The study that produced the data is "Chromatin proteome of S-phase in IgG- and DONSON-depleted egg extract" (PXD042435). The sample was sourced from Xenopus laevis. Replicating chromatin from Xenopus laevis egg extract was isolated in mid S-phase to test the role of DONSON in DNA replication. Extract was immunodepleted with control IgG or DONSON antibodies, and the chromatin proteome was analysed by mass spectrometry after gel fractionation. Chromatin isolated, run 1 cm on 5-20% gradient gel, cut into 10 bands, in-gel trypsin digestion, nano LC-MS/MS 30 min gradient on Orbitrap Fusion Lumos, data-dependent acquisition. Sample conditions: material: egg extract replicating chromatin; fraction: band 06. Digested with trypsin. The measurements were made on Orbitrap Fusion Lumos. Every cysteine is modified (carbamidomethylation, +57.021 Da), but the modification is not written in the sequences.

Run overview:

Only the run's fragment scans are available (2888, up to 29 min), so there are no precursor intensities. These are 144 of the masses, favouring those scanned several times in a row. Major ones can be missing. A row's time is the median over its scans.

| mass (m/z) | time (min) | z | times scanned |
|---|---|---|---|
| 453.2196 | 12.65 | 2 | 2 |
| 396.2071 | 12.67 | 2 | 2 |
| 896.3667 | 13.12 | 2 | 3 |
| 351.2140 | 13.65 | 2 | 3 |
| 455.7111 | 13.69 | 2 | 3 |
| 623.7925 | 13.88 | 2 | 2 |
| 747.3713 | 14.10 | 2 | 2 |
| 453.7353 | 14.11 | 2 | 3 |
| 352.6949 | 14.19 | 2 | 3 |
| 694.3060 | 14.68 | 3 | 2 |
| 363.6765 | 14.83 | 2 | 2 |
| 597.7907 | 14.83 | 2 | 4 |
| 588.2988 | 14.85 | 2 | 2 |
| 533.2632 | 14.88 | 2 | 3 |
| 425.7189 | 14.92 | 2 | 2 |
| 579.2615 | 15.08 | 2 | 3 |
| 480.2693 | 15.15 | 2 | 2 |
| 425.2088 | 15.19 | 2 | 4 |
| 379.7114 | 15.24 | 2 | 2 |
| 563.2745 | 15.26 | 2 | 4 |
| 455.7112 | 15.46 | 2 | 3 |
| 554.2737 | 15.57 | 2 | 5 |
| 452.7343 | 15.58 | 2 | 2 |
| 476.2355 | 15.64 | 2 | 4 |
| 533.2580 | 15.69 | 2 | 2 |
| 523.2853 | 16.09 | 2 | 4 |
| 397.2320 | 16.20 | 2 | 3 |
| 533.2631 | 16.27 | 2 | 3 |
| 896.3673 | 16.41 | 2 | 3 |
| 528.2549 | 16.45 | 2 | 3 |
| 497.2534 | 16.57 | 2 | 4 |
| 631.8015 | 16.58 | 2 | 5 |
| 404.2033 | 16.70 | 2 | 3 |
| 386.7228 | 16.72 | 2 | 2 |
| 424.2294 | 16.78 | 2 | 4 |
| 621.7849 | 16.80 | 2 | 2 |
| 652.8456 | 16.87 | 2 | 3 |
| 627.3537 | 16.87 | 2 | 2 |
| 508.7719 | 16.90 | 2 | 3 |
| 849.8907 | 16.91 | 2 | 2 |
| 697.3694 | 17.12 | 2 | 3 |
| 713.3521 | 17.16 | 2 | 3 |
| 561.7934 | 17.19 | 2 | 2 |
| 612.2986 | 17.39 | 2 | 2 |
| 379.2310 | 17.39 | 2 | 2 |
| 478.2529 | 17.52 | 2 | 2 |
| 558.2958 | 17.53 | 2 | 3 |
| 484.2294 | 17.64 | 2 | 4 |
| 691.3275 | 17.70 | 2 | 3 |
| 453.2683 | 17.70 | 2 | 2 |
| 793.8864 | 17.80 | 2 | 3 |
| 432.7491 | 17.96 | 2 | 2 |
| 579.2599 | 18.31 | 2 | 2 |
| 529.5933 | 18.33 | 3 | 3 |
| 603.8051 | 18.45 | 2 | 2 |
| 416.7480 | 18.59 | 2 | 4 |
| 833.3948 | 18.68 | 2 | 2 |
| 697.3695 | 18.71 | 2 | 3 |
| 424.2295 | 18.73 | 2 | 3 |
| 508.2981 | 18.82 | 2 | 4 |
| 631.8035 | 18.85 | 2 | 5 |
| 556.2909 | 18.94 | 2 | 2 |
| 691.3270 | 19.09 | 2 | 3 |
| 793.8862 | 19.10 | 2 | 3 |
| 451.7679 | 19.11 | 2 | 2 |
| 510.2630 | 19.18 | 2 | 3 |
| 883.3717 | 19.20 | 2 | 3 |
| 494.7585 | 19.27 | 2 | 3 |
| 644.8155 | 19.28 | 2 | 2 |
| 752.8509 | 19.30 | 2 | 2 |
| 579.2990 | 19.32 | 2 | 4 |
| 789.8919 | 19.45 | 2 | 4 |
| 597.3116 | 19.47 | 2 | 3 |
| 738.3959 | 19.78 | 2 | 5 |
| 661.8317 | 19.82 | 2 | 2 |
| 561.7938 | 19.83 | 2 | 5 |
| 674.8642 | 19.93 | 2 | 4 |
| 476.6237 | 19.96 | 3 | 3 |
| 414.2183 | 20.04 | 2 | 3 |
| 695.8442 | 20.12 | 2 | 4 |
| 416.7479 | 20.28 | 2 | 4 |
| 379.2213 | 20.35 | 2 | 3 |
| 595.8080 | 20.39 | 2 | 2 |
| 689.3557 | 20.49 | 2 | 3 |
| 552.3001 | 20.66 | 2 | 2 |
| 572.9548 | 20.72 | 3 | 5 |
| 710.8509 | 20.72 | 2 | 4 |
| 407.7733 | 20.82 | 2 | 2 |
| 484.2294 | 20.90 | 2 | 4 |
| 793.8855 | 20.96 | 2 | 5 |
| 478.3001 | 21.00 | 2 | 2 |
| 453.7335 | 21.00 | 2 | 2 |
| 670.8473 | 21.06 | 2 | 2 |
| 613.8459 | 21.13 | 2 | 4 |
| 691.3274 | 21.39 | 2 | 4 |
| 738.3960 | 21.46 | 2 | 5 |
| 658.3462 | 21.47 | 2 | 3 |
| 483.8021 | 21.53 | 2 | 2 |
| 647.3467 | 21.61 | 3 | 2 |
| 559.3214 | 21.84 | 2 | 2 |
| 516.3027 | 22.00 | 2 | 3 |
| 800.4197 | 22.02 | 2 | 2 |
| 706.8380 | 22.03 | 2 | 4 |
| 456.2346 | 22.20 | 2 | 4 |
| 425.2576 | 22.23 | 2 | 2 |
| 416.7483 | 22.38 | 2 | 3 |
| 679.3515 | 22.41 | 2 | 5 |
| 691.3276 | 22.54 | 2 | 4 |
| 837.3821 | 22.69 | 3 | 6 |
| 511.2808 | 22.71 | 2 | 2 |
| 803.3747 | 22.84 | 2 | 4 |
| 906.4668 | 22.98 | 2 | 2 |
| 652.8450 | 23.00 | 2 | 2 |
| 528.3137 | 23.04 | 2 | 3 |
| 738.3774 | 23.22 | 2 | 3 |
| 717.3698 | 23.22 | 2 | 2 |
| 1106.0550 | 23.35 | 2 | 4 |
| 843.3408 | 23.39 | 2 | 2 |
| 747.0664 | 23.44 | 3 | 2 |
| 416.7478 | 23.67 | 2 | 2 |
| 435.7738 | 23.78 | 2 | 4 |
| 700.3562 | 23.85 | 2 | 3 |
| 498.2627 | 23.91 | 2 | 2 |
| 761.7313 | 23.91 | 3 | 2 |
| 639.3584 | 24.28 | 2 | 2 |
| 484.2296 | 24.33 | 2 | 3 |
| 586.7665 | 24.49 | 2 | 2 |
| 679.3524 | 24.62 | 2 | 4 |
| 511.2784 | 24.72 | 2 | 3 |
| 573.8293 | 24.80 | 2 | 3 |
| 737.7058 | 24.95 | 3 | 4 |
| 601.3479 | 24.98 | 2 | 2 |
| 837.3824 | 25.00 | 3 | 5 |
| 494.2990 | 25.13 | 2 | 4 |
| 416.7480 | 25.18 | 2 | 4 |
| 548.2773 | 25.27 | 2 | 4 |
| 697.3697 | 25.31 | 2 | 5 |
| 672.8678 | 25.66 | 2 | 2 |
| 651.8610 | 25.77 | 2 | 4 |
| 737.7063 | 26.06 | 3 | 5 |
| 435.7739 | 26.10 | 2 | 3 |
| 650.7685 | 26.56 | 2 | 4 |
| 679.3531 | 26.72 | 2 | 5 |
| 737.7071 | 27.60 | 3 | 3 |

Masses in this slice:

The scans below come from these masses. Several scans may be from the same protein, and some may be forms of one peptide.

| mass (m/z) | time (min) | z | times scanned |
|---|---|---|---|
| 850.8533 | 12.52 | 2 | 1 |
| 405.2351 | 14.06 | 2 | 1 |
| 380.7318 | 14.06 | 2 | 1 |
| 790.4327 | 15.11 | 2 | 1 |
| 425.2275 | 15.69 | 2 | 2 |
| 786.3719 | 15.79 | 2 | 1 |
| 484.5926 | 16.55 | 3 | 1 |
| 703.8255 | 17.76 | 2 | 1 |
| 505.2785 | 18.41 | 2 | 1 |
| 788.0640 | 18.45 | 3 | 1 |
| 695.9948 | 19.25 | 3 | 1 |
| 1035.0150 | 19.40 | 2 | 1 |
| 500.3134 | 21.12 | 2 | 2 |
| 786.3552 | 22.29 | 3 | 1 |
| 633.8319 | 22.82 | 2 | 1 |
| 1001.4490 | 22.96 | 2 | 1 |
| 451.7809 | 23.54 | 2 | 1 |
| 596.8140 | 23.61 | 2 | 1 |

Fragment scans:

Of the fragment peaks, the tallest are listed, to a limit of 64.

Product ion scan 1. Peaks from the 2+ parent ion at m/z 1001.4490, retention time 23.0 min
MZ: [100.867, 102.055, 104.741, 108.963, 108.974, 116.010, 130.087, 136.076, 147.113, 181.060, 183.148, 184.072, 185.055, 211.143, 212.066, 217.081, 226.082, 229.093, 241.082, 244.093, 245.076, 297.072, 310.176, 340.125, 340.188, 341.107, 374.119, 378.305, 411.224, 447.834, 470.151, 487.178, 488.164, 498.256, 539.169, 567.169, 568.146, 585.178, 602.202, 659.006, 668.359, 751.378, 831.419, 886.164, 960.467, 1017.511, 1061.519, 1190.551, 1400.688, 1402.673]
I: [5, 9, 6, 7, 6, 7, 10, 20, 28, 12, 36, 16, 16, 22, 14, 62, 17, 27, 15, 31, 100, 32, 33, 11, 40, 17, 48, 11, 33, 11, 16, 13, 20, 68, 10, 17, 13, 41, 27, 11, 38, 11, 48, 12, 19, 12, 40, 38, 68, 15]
Putative peptide: DEENNPLETEYGLSTYK [99%]
Annotation: 245.076 b2 | 1400.688 y12 | 498.256 y4 | 217.081 a2 | 831.419 y7 | 374.119 b3 | 585.178 b5-17 | 340.188 int PLE | 1061.519 y9 | 668.359 y6 | 1190.551 y10 | 183.148 int PL-28 | 310.176 y2 | 411.224 y3 | 244.093 int EN | 147.113 y1 | 229.093 int NN | 602.202 b5 | 211.143 int PL | 136.076 Y immonium | 488.164 b4 | 960.467 y8 | 226.082 int EN-18 | 470.151 b4-18 | 487.178 int EENN | 130.087 y1-17 | 102.055 E immonium

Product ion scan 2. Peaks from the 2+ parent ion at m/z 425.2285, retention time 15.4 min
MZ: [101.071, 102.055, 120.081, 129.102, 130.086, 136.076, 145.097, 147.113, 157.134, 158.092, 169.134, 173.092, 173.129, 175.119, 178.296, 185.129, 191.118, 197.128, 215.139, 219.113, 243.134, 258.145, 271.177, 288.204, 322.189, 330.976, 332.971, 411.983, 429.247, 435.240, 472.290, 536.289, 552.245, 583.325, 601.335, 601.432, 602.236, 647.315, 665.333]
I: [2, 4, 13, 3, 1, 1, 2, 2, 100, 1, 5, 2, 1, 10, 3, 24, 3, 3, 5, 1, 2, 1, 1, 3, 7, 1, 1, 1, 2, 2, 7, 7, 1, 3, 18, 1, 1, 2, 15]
Putative peptide: ALETM[Oxidation]IR [99%]
Annotation: 157.134 a2 | 185.129 b2 | 601.335 y5-64 | 665.333 y5 | 175.119 y1 | 472.290 y4-64 | 536.289 y4 | 215.139 int LE-28 | 102.055 E immonium | 288.204 y2 | 243.134 int LE | 435.240 y3 | 647.315 y5-18 | 271.177 y2-17 | 158.092 y1-17

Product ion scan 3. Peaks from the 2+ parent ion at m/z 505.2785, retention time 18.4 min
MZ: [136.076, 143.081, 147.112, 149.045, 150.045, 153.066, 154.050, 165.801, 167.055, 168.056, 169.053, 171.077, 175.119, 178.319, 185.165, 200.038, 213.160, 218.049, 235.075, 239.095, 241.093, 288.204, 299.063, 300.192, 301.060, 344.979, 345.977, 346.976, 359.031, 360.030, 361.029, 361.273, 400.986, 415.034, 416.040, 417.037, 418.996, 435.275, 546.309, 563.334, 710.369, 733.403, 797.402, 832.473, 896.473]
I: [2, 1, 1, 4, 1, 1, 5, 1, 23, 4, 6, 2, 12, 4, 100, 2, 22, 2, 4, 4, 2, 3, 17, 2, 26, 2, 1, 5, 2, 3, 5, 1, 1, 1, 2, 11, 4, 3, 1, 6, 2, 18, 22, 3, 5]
Putative peptide: IVSM[Oxidation]QFIR [99%]
Annotation: 185.165 a2 | 797.402 y6 | 213.160 b2 | 733.403 y6-64 | 175.119 y1 | 563.334 y4 | 896.473 y7 | 235.075 int SM[Oxidation] | 288.204 y2 | 435.275 y3 | 832.473 y7-64 | 710.369 y5 | 300.192 b3 | 546.309 y4-17

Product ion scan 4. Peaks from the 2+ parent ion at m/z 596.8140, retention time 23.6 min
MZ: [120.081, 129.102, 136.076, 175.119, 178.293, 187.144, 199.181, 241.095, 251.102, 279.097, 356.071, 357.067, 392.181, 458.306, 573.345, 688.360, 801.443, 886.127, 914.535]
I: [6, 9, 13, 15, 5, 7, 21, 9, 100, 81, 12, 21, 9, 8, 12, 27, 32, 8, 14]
Putative peptide: DYIIDDALVR [98%]
Annotation: 251.102 a2 | 279.097 b2 | 801.443 y7 | 688.360 y6 | 175.119 y1 | 914.535 y8 | 136.076 Y immonium | 573.345 y5 | 392.181 b3 | 458.306 y4

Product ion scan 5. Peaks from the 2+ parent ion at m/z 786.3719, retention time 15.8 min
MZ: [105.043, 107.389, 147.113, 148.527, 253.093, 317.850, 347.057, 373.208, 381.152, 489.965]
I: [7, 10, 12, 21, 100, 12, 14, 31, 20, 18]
Putative peptide: DHQTLSIQEM[Oxidation]PEK [90%]
Annotation: 253.093 b2 | 373.208 y3 | 381.152 b3 | 147.113 y1

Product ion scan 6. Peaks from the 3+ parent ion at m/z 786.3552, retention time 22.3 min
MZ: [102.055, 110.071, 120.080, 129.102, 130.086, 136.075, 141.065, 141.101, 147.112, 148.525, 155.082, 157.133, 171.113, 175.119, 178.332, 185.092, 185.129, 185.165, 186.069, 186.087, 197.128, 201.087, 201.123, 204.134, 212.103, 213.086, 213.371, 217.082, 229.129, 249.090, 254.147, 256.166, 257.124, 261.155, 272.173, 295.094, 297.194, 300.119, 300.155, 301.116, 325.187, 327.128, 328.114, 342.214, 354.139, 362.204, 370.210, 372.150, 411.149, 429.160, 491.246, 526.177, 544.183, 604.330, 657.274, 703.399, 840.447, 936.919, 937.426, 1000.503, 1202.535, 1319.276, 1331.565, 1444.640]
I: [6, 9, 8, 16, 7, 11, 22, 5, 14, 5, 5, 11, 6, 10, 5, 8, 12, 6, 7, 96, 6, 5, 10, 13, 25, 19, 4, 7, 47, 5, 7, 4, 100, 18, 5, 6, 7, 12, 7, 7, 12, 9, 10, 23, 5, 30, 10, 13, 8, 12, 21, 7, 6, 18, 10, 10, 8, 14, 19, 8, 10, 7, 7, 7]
Putative peptide: GGAAIDPDSELEDSCHVLETGGK [99%]
Annotation: 257.124 b4 | 186.087 b3 | 229.129 a4 | 362.204 y4 | 342.214 a5 | 491.246 y5 | 937.426 y17^2+ iso1 | 213.086 int DP | 604.330 y6 | 261.155 y3 | 129.102 y1-18 | 936.919 y17^2+ | 147.112 y1 | 204.134 y2 | 185.129 int AI | 429.160 int PDSE | 300.119 int PDS | 157.133 int AI-28 | 703.399 y7 | 1202.535 y11 | 370.210 b5 | 328.114 int DPD | 110.071 H immonium | 840.447 y8 | 185.092 int DP-28 | 130.086 y1-17 | 300.155 int AID | 217.082 int SE | 102.055 E immonium | 256.166 int AAI

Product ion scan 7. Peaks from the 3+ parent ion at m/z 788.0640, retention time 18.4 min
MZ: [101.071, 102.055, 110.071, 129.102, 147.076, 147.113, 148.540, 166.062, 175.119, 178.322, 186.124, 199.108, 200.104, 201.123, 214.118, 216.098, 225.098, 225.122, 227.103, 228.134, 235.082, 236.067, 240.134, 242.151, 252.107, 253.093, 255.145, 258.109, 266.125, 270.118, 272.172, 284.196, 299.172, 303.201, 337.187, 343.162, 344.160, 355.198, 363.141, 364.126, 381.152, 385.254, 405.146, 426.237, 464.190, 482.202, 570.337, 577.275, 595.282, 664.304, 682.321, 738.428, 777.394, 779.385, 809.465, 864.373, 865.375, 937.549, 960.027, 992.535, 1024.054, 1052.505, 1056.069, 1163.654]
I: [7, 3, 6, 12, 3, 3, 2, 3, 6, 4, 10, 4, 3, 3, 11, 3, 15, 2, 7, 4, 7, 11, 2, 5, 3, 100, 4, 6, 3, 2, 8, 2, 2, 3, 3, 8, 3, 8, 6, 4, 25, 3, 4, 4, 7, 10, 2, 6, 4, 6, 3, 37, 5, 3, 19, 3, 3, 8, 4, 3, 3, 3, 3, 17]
Against scan 5, this peptide measures about 790.44 Da heavier. Recurring here: that scan's b2 and b3. Moved by the same mass: scan 5's y1 to 937.549 (y9 here), y3 to 1163.654 (y11 here).
Putative peptide: DHQTLSIQEM[Oxidation]PEKAPAGQLPR [99%]
Annotation: 253.093 b2 | 738.428 y7 | 381.152 b3 | 809.465 y8 | 1163.654 y11 | 225.098 a2 | 482.202 b4 | 355.198 int PEK | 937.549 y9 | 272.172 y2 | 464.190 b4-18 | 235.082 b2-18 | 227.103 int PE | 101.071 Q immonium | 363.141 b3-18 | 664.304 b6-18 | 110.071 H immonium | 577.275 b5-18 | 258.109 int QE | 175.119 y1 | 777.394 b7-18 | 242.151 int IQ | 364.126 b3-17 | 595.282 b5 | 426.237 int PEKA | 199.108 int PE-28 | 255.145 y2-17 | 405.146 int QEM[Oxidation] | 682.321 b6 | 1052.505 b9 | 266.125 int HQ | 201.123 int LS | 102.055 E immonium | 385.254 y3 | 337.187 int PEK-18 | 240.134 int APA | 570.337 y5 | 299.172 int GQL

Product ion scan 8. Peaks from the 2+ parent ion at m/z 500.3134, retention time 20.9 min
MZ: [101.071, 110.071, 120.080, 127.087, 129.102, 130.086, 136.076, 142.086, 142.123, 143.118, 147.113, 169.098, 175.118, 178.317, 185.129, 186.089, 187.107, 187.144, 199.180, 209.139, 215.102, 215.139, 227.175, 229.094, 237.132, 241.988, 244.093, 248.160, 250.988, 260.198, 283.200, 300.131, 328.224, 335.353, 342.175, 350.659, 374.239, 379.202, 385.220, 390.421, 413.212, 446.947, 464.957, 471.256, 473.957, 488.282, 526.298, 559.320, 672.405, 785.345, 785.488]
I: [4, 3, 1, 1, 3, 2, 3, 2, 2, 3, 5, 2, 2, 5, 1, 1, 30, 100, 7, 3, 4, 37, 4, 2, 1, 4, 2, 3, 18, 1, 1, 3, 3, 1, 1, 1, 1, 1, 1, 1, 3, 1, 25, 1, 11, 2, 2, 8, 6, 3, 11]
Putative peptide: TILLANNIK [99%]
Annotation: 187.144 a2 | 215.139 b2 | 785.488 y7 | 559.320 y5 | 199.180 int IL-28 | 672.405 y6 | 147.113 y1 | 227.175 int IL | 328.224 b3 | 413.212 int LANN | 129.102 y1-18 | 300.131 int ANN | 488.282 y4 | 130.086 y1-17 | 229.094 int NN | 374.239 y3 | 471.256 y4-17 | 342.175 int NNI | 260.198 y2 | 185.129 int LA | 186.089 int AN

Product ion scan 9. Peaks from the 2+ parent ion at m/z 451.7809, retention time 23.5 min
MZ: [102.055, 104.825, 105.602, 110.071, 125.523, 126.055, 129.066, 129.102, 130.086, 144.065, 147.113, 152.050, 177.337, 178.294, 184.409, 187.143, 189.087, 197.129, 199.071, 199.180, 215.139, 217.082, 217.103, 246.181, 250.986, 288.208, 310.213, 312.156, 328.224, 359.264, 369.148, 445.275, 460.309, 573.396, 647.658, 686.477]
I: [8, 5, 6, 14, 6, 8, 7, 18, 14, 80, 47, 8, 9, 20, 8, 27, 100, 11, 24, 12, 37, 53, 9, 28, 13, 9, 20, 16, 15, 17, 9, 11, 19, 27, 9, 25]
Putative peptide: DTLLTLVK [98%]
Annotation: 189.087 a2 | 217.082 b2 | 147.113 y1 | 215.139 int TL | 246.181 y2 | 187.143 int TL-28 | 573.396 y5 | 686.477 y6 | 199.071 b2-18 | 310.213 int TLL-18 | 460.309 y4 | 129.102 y1-18 | 359.264 y3 | 312.156 b3-18 | 328.224 int TLL | 130.086 y1-17 | 197.129 int TL-18

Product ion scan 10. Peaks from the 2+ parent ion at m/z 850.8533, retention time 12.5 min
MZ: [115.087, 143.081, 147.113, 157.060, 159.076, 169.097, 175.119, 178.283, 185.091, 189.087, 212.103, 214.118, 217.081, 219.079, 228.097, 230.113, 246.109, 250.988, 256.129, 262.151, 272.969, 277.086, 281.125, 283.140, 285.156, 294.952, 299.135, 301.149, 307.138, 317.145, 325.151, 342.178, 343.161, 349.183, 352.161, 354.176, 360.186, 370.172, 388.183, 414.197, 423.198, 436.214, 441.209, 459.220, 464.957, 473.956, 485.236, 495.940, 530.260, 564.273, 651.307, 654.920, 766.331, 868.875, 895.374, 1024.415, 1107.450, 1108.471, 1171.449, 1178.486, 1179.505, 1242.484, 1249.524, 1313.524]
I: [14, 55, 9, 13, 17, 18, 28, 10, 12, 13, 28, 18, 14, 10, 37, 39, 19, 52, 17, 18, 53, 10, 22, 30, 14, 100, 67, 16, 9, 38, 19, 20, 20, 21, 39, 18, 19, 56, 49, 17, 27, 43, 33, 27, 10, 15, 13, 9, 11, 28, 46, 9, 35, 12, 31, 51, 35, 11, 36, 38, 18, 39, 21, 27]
Putative peptide: AASSAAAM[Oxidation]EEDSGASSSR [99%]
Annotation: 299.135 b4-18 | 370.172 b5-18 | 143.081 b2 | 1024.415 y10 | 388.183 b5 | 651.307 y7 | 436.214 y4 | 230.113 b3 | 1242.484 y12 | 1178.486 y12-64 | 317.145 b4 | 228.097 int ASS-18 | 1171.449 y11 | 766.331 y8 | 1107.450 y11-64 | 441.209 b6-18 | 895.374 y9 | 564.273 y6 | 175.119 y1 | 212.103 b3-18 | 459.220 b6 | 1313.524 y13 | 349.183 y3 | 1249.524 y13-64 | 246.109 int ASS | 360.186 a5 | 262.151 y2 | 214.118 int AAA | 159.076 int AS | 301.149 int SAAA | 115.087 a2 | 530.260 b7 | 277.086 int M[Oxidation]E | 219.079 int AM[Oxidation]

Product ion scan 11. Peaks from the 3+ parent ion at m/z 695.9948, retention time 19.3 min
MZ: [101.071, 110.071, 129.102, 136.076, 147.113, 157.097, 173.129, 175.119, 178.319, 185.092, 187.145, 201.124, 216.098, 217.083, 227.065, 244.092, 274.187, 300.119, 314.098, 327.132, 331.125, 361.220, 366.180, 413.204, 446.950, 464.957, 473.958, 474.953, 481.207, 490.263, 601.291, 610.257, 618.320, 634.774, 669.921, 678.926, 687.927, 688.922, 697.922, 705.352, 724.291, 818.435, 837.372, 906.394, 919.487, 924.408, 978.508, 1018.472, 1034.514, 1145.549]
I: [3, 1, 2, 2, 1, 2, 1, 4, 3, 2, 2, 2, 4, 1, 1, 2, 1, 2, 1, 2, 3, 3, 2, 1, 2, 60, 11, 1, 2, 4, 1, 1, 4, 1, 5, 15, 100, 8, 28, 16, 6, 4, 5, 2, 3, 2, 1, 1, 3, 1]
Putative peptide: DLHDENLSQDTLSQESVR [99%]
Annotation: 705.352 y6 | 724.291 b6 | 837.372 b7 | 175.119 y1 | 618.320 y5 | 818.435 y7 | 490.263 y4 | 361.220 y3 | 1034.514 y9 | 919.487 y8 | 331.125 int SQD | 101.071 Q immonium | 201.124 a2 | 906.394 b8-18 | 924.408 b8 | 481.207 b4 | 366.180 b3 | 110.071 H immonium | 1145.549 y10-17 | 274.187 y2 | 601.291 y5-17 | 634.774 b11^2+

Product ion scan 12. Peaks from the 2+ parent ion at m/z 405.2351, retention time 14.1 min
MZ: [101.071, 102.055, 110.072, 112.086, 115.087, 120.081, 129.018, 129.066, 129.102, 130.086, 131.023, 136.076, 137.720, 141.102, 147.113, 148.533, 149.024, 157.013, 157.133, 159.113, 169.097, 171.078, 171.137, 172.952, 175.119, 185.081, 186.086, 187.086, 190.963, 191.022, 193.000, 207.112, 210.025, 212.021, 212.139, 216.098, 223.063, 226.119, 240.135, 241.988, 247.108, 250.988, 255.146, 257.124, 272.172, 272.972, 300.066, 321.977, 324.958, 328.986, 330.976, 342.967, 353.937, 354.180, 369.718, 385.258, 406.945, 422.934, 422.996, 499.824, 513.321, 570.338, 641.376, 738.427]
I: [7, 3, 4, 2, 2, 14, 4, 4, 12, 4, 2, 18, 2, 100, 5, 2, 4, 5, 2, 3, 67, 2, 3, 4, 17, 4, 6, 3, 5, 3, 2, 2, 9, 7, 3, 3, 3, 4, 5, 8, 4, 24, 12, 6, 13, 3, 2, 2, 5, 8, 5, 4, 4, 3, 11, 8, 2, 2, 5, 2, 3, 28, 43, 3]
Against scan 7, this peptide measures about 1552.71 Da lighter. Shared peaks include scan 7's y1, y2, y3, y5 and y7.
Putative peptide: APAGQLPR [99%]
Annotation: 141.102 a2 | 169.097 b2 | 641.376 y6 | 570.338 y5 | 175.119 y1 | 272.172 y2 | 255.146 y2-17 | 369.718 y7^2+ | 385.258 y3 | 101.071 Q immonium | 186.086 int GQ | 257.124 int AGQ | 240.135 b3 | 226.119 int PAG | 129.066 int AG | 212.139 a3 | 738.427 y7 | 513.321 y4 | 354.180 int PAGQ | 112.086 R-17 immonium

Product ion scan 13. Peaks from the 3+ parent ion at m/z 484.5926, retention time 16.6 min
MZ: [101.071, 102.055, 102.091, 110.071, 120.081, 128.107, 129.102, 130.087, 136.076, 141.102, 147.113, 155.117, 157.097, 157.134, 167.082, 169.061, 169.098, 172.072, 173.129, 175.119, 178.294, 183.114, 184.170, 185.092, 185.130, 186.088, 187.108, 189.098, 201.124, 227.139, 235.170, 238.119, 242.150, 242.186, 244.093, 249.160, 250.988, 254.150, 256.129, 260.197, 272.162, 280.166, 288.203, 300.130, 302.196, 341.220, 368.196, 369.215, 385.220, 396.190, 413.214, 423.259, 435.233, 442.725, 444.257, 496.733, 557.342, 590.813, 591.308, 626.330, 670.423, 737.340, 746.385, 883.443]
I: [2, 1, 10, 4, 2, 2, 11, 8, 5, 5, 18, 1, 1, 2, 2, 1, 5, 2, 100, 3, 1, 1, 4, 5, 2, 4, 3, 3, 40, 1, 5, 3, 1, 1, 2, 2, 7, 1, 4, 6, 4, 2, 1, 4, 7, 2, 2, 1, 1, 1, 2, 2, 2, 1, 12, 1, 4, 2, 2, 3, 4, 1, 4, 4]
Putative peptide: SLAPSIHGHEYIK [99%]
Annotation: 173.129 a2 | 201.124 b2 | 147.113 y1 | 129.102 y1-18 | 130.087 y1-17 | 260.197 y2 | 185.092 int PS | 136.076 Y immonium | 169.098 int AP | 141.102 int AP-28 | 256.129 int APS | 272.162 b3 | 110.071 H immonium | 746.385 y6 | 883.443 y7 | 626.330 y11^2+ | 238.119 int APS-18 | 590.813 y10^2+ | 423.259 y3 | 341.220 a4 | 157.134 int LA-28 | 435.233 int PSIH | 185.130 int LA | 167.082 int PS-18 | 369.215 b4 | 102.055 E immonium | 157.097 int PS-28 | 183.114 b2-18 | 254.150 b3-18 | 242.186 y2-18
Apparently also in the isolation window: GGGQIIPTAR, 2+, precursor 485.28. Ions: 172.072 b3 | 175.119 y1 | 300.130 b4 | 413.214 b5 | 444.257 y4 | 557.342 y5 | 670.423 y6

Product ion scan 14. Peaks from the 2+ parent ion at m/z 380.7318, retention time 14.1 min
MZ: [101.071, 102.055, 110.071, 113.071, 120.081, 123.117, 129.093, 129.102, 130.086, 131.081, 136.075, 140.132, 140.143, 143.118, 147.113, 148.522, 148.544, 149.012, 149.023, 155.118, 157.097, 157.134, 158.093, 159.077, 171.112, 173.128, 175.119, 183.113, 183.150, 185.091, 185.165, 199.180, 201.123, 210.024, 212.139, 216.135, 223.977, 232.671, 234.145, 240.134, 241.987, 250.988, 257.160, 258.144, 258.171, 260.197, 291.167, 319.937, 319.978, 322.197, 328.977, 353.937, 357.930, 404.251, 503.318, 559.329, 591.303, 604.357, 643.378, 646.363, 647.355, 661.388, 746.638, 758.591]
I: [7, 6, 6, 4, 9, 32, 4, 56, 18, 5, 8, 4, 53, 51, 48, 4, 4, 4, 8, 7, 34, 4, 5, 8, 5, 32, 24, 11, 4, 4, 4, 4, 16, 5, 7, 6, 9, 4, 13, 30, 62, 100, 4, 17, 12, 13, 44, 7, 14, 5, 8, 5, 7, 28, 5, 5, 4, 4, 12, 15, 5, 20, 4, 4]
Putative peptide: VGTVIGSK [99%]
Annotation: 129.102 a2 | 147.113 y1 | 291.167 y3 | 157.097 b2 | 240.134 b3-18 | 404.251 y4 | 661.388 y7 | 130.086 y1-17 | 258.144 b3 | 234.145 y2 | 643.378 y7-18 | 216.135 y2-18 | 503.318 y5

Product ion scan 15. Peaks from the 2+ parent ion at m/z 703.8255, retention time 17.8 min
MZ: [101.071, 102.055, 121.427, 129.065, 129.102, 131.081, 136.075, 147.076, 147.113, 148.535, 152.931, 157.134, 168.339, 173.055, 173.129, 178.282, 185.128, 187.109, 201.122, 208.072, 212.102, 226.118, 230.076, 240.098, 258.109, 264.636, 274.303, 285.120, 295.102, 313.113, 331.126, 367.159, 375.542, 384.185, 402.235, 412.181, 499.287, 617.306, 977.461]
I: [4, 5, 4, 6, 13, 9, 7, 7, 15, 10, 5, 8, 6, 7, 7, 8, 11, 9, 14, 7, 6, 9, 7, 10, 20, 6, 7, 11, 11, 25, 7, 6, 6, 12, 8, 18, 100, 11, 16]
Putative peptide: GDGTVSFEDPPSAK [99%]
Annotation: 499.287 y5 | 313.113 b4-18 | 412.181 b5-18 | 977.461 y9 | 147.113 y1 | 201.122 y2-17 | 129.102 y1-18 | 187.109 int VS | 402.235 y4 | 173.055 b2 | 331.126 b4 | 230.076 b3 | 102.055 E immonium

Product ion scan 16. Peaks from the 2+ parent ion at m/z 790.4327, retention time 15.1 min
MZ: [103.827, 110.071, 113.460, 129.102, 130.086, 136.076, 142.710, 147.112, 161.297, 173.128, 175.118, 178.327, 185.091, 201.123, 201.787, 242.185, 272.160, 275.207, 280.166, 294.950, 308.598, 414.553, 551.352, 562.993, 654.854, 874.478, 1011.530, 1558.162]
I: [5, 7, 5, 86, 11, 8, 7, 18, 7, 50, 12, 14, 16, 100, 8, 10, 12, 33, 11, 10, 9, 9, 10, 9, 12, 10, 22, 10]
Compared with scan 13, this peptide measures about 128.09 Da heavier. Shared peaks include that scan's b2, b3 and y1. Shifted by that mass, divided by the ion's charge: scan 13's y3 to 551.352 (y4 here), y6 to 874.478 (y7 here), y7 to 1011.530 (y8 here), y10^2+ to 654.854 (y11^2+ here).
Putative peptide: SLAPSIHGHEYIKK [99%]
Annotation: 201.123 b2 | 129.102 y1-18 | 173.128 a2 | 275.207 y2 | 1011.530 y8 | 147.112 y1 | 185.091 int PS | 272.160 b3 | 654.854 y11^2+ | 130.086 y1-17 | 874.478 y7 | 551.352 y4 | 242.185 int IK | 136.076 Y immonium | 110.071 H immonium

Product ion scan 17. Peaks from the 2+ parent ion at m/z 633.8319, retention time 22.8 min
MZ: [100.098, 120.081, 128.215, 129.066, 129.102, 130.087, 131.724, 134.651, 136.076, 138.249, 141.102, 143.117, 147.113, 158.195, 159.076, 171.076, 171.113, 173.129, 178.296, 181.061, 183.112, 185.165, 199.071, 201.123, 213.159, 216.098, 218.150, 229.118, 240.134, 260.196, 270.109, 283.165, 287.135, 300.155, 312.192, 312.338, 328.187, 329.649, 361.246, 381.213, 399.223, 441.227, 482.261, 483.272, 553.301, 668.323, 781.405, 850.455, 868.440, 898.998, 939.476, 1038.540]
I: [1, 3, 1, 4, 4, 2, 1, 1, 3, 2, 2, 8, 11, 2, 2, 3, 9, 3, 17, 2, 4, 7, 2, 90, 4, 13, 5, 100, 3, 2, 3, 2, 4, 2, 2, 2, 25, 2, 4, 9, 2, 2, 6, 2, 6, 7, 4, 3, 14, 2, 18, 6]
Putative peptide: DLVASIDATYAK [99%]
Annotation: 229.118 b2 | 201.123 a2 | 328.187 b3 | 939.476 y9 | 868.440 y8 | 147.113 y1 | 381.213 y3 | 171.113 int VA | 143.117 int VA-28 | 668.323 y6 | 185.165 int LV-28 | 553.301 y5 | 1038.540 y10 | 482.261 y4 | 218.150 y2 | 213.159 int LV | 129.102 y1-18 | 781.405 y7 | 136.076 Y immonium | 130.087 y1-17 | 399.223 b4 | 300.155 int IDA | 159.076 int AS

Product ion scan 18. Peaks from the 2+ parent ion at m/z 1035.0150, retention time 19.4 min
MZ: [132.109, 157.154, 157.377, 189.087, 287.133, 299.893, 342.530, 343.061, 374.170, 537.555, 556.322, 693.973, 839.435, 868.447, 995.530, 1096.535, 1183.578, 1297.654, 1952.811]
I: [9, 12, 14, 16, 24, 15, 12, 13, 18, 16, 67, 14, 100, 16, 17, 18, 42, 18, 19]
Putative peptide: STGQSAQLLSQEPGEPQGVR [90%]
Annotation: 839.435 y8 | 556.322 y5 | 1183.578 y11 | 374.170 b4 | 1096.535 y10 | 189.087 b2 | 868.447 b9-18

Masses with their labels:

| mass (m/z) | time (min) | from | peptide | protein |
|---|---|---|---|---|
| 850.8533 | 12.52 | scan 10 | AASSAAAM[Oxidation]EEDSGASSSR | ube3a.S |
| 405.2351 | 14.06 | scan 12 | APAGQLPR | mmcm3 (or a close relative) |
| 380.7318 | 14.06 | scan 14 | VGTVIGSK | parp1 |
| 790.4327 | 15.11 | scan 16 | SLAPSIHGHEYIKK | mmcm3 |
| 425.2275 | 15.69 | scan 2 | ALETM[Oxidation]IR | mmcm3 |
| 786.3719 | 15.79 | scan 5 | DHQTLSIQEM[Oxidation]PEK | mmcm3 |
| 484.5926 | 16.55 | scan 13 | SLAPSIHGHEYIK | mmcm3 |
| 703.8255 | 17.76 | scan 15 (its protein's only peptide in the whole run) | GDGTVSFEDPPSAK | ewsr1.S (rests on one peptide) |
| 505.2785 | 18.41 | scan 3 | IVSM[Oxidation]QFIR | mmcm3 |
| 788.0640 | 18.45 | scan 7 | DHQTLSIQEM[Oxidation]PEKAPAGQLPR | mmcm3 |
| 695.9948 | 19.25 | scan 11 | DLHDENLSQDTLSQESVR | mmcm3 |
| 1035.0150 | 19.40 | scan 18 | STGQSAQLLSQEPGEPQGVR | nup93 |
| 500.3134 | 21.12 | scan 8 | TILLANNIK | mmcm3 |
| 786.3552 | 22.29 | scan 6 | GGAAIDPDSELEDSCHVLETGGK | parp1 |
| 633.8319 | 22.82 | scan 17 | DLVASIDATYAK | mmcm3 |
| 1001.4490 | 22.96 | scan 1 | DEENNPLETEYGLSTYK | mmcm3 |
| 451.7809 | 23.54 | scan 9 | DTLLTLVK | 26S proteasome non-ATPase regulatory subunit 2 (A0A974HKA0) |
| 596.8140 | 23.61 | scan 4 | DYIIDDALVR | ube3a.S |

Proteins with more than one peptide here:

- Scans 1, 2, 3, 5, 7, 8, 11, 12, 13, 16 and 17: 11 peptides of Maternal DNA replication licensing factor mcm3 (mmcm3, P49739). These scans cover residues 82-93, 178-215, 258-266, 302-315, 562-569, 617-623 and 668-685 of its 807 residues. 1 of the peptides could also come from a close relative.
- Scans 4 and 10: 2 peptides of Ubiquitin-protein ligase E3A (ube3a.S, Q7ZTL9). These scans cover residues 229-246 and 563-572 of its 908 residues.
- Scans 6 and 14: 2 peptides of Poly [ADP-ribose] polymerase 1 (parp1, P31669). These scans cover residues 512-534 and 575-582 of its 998 residues.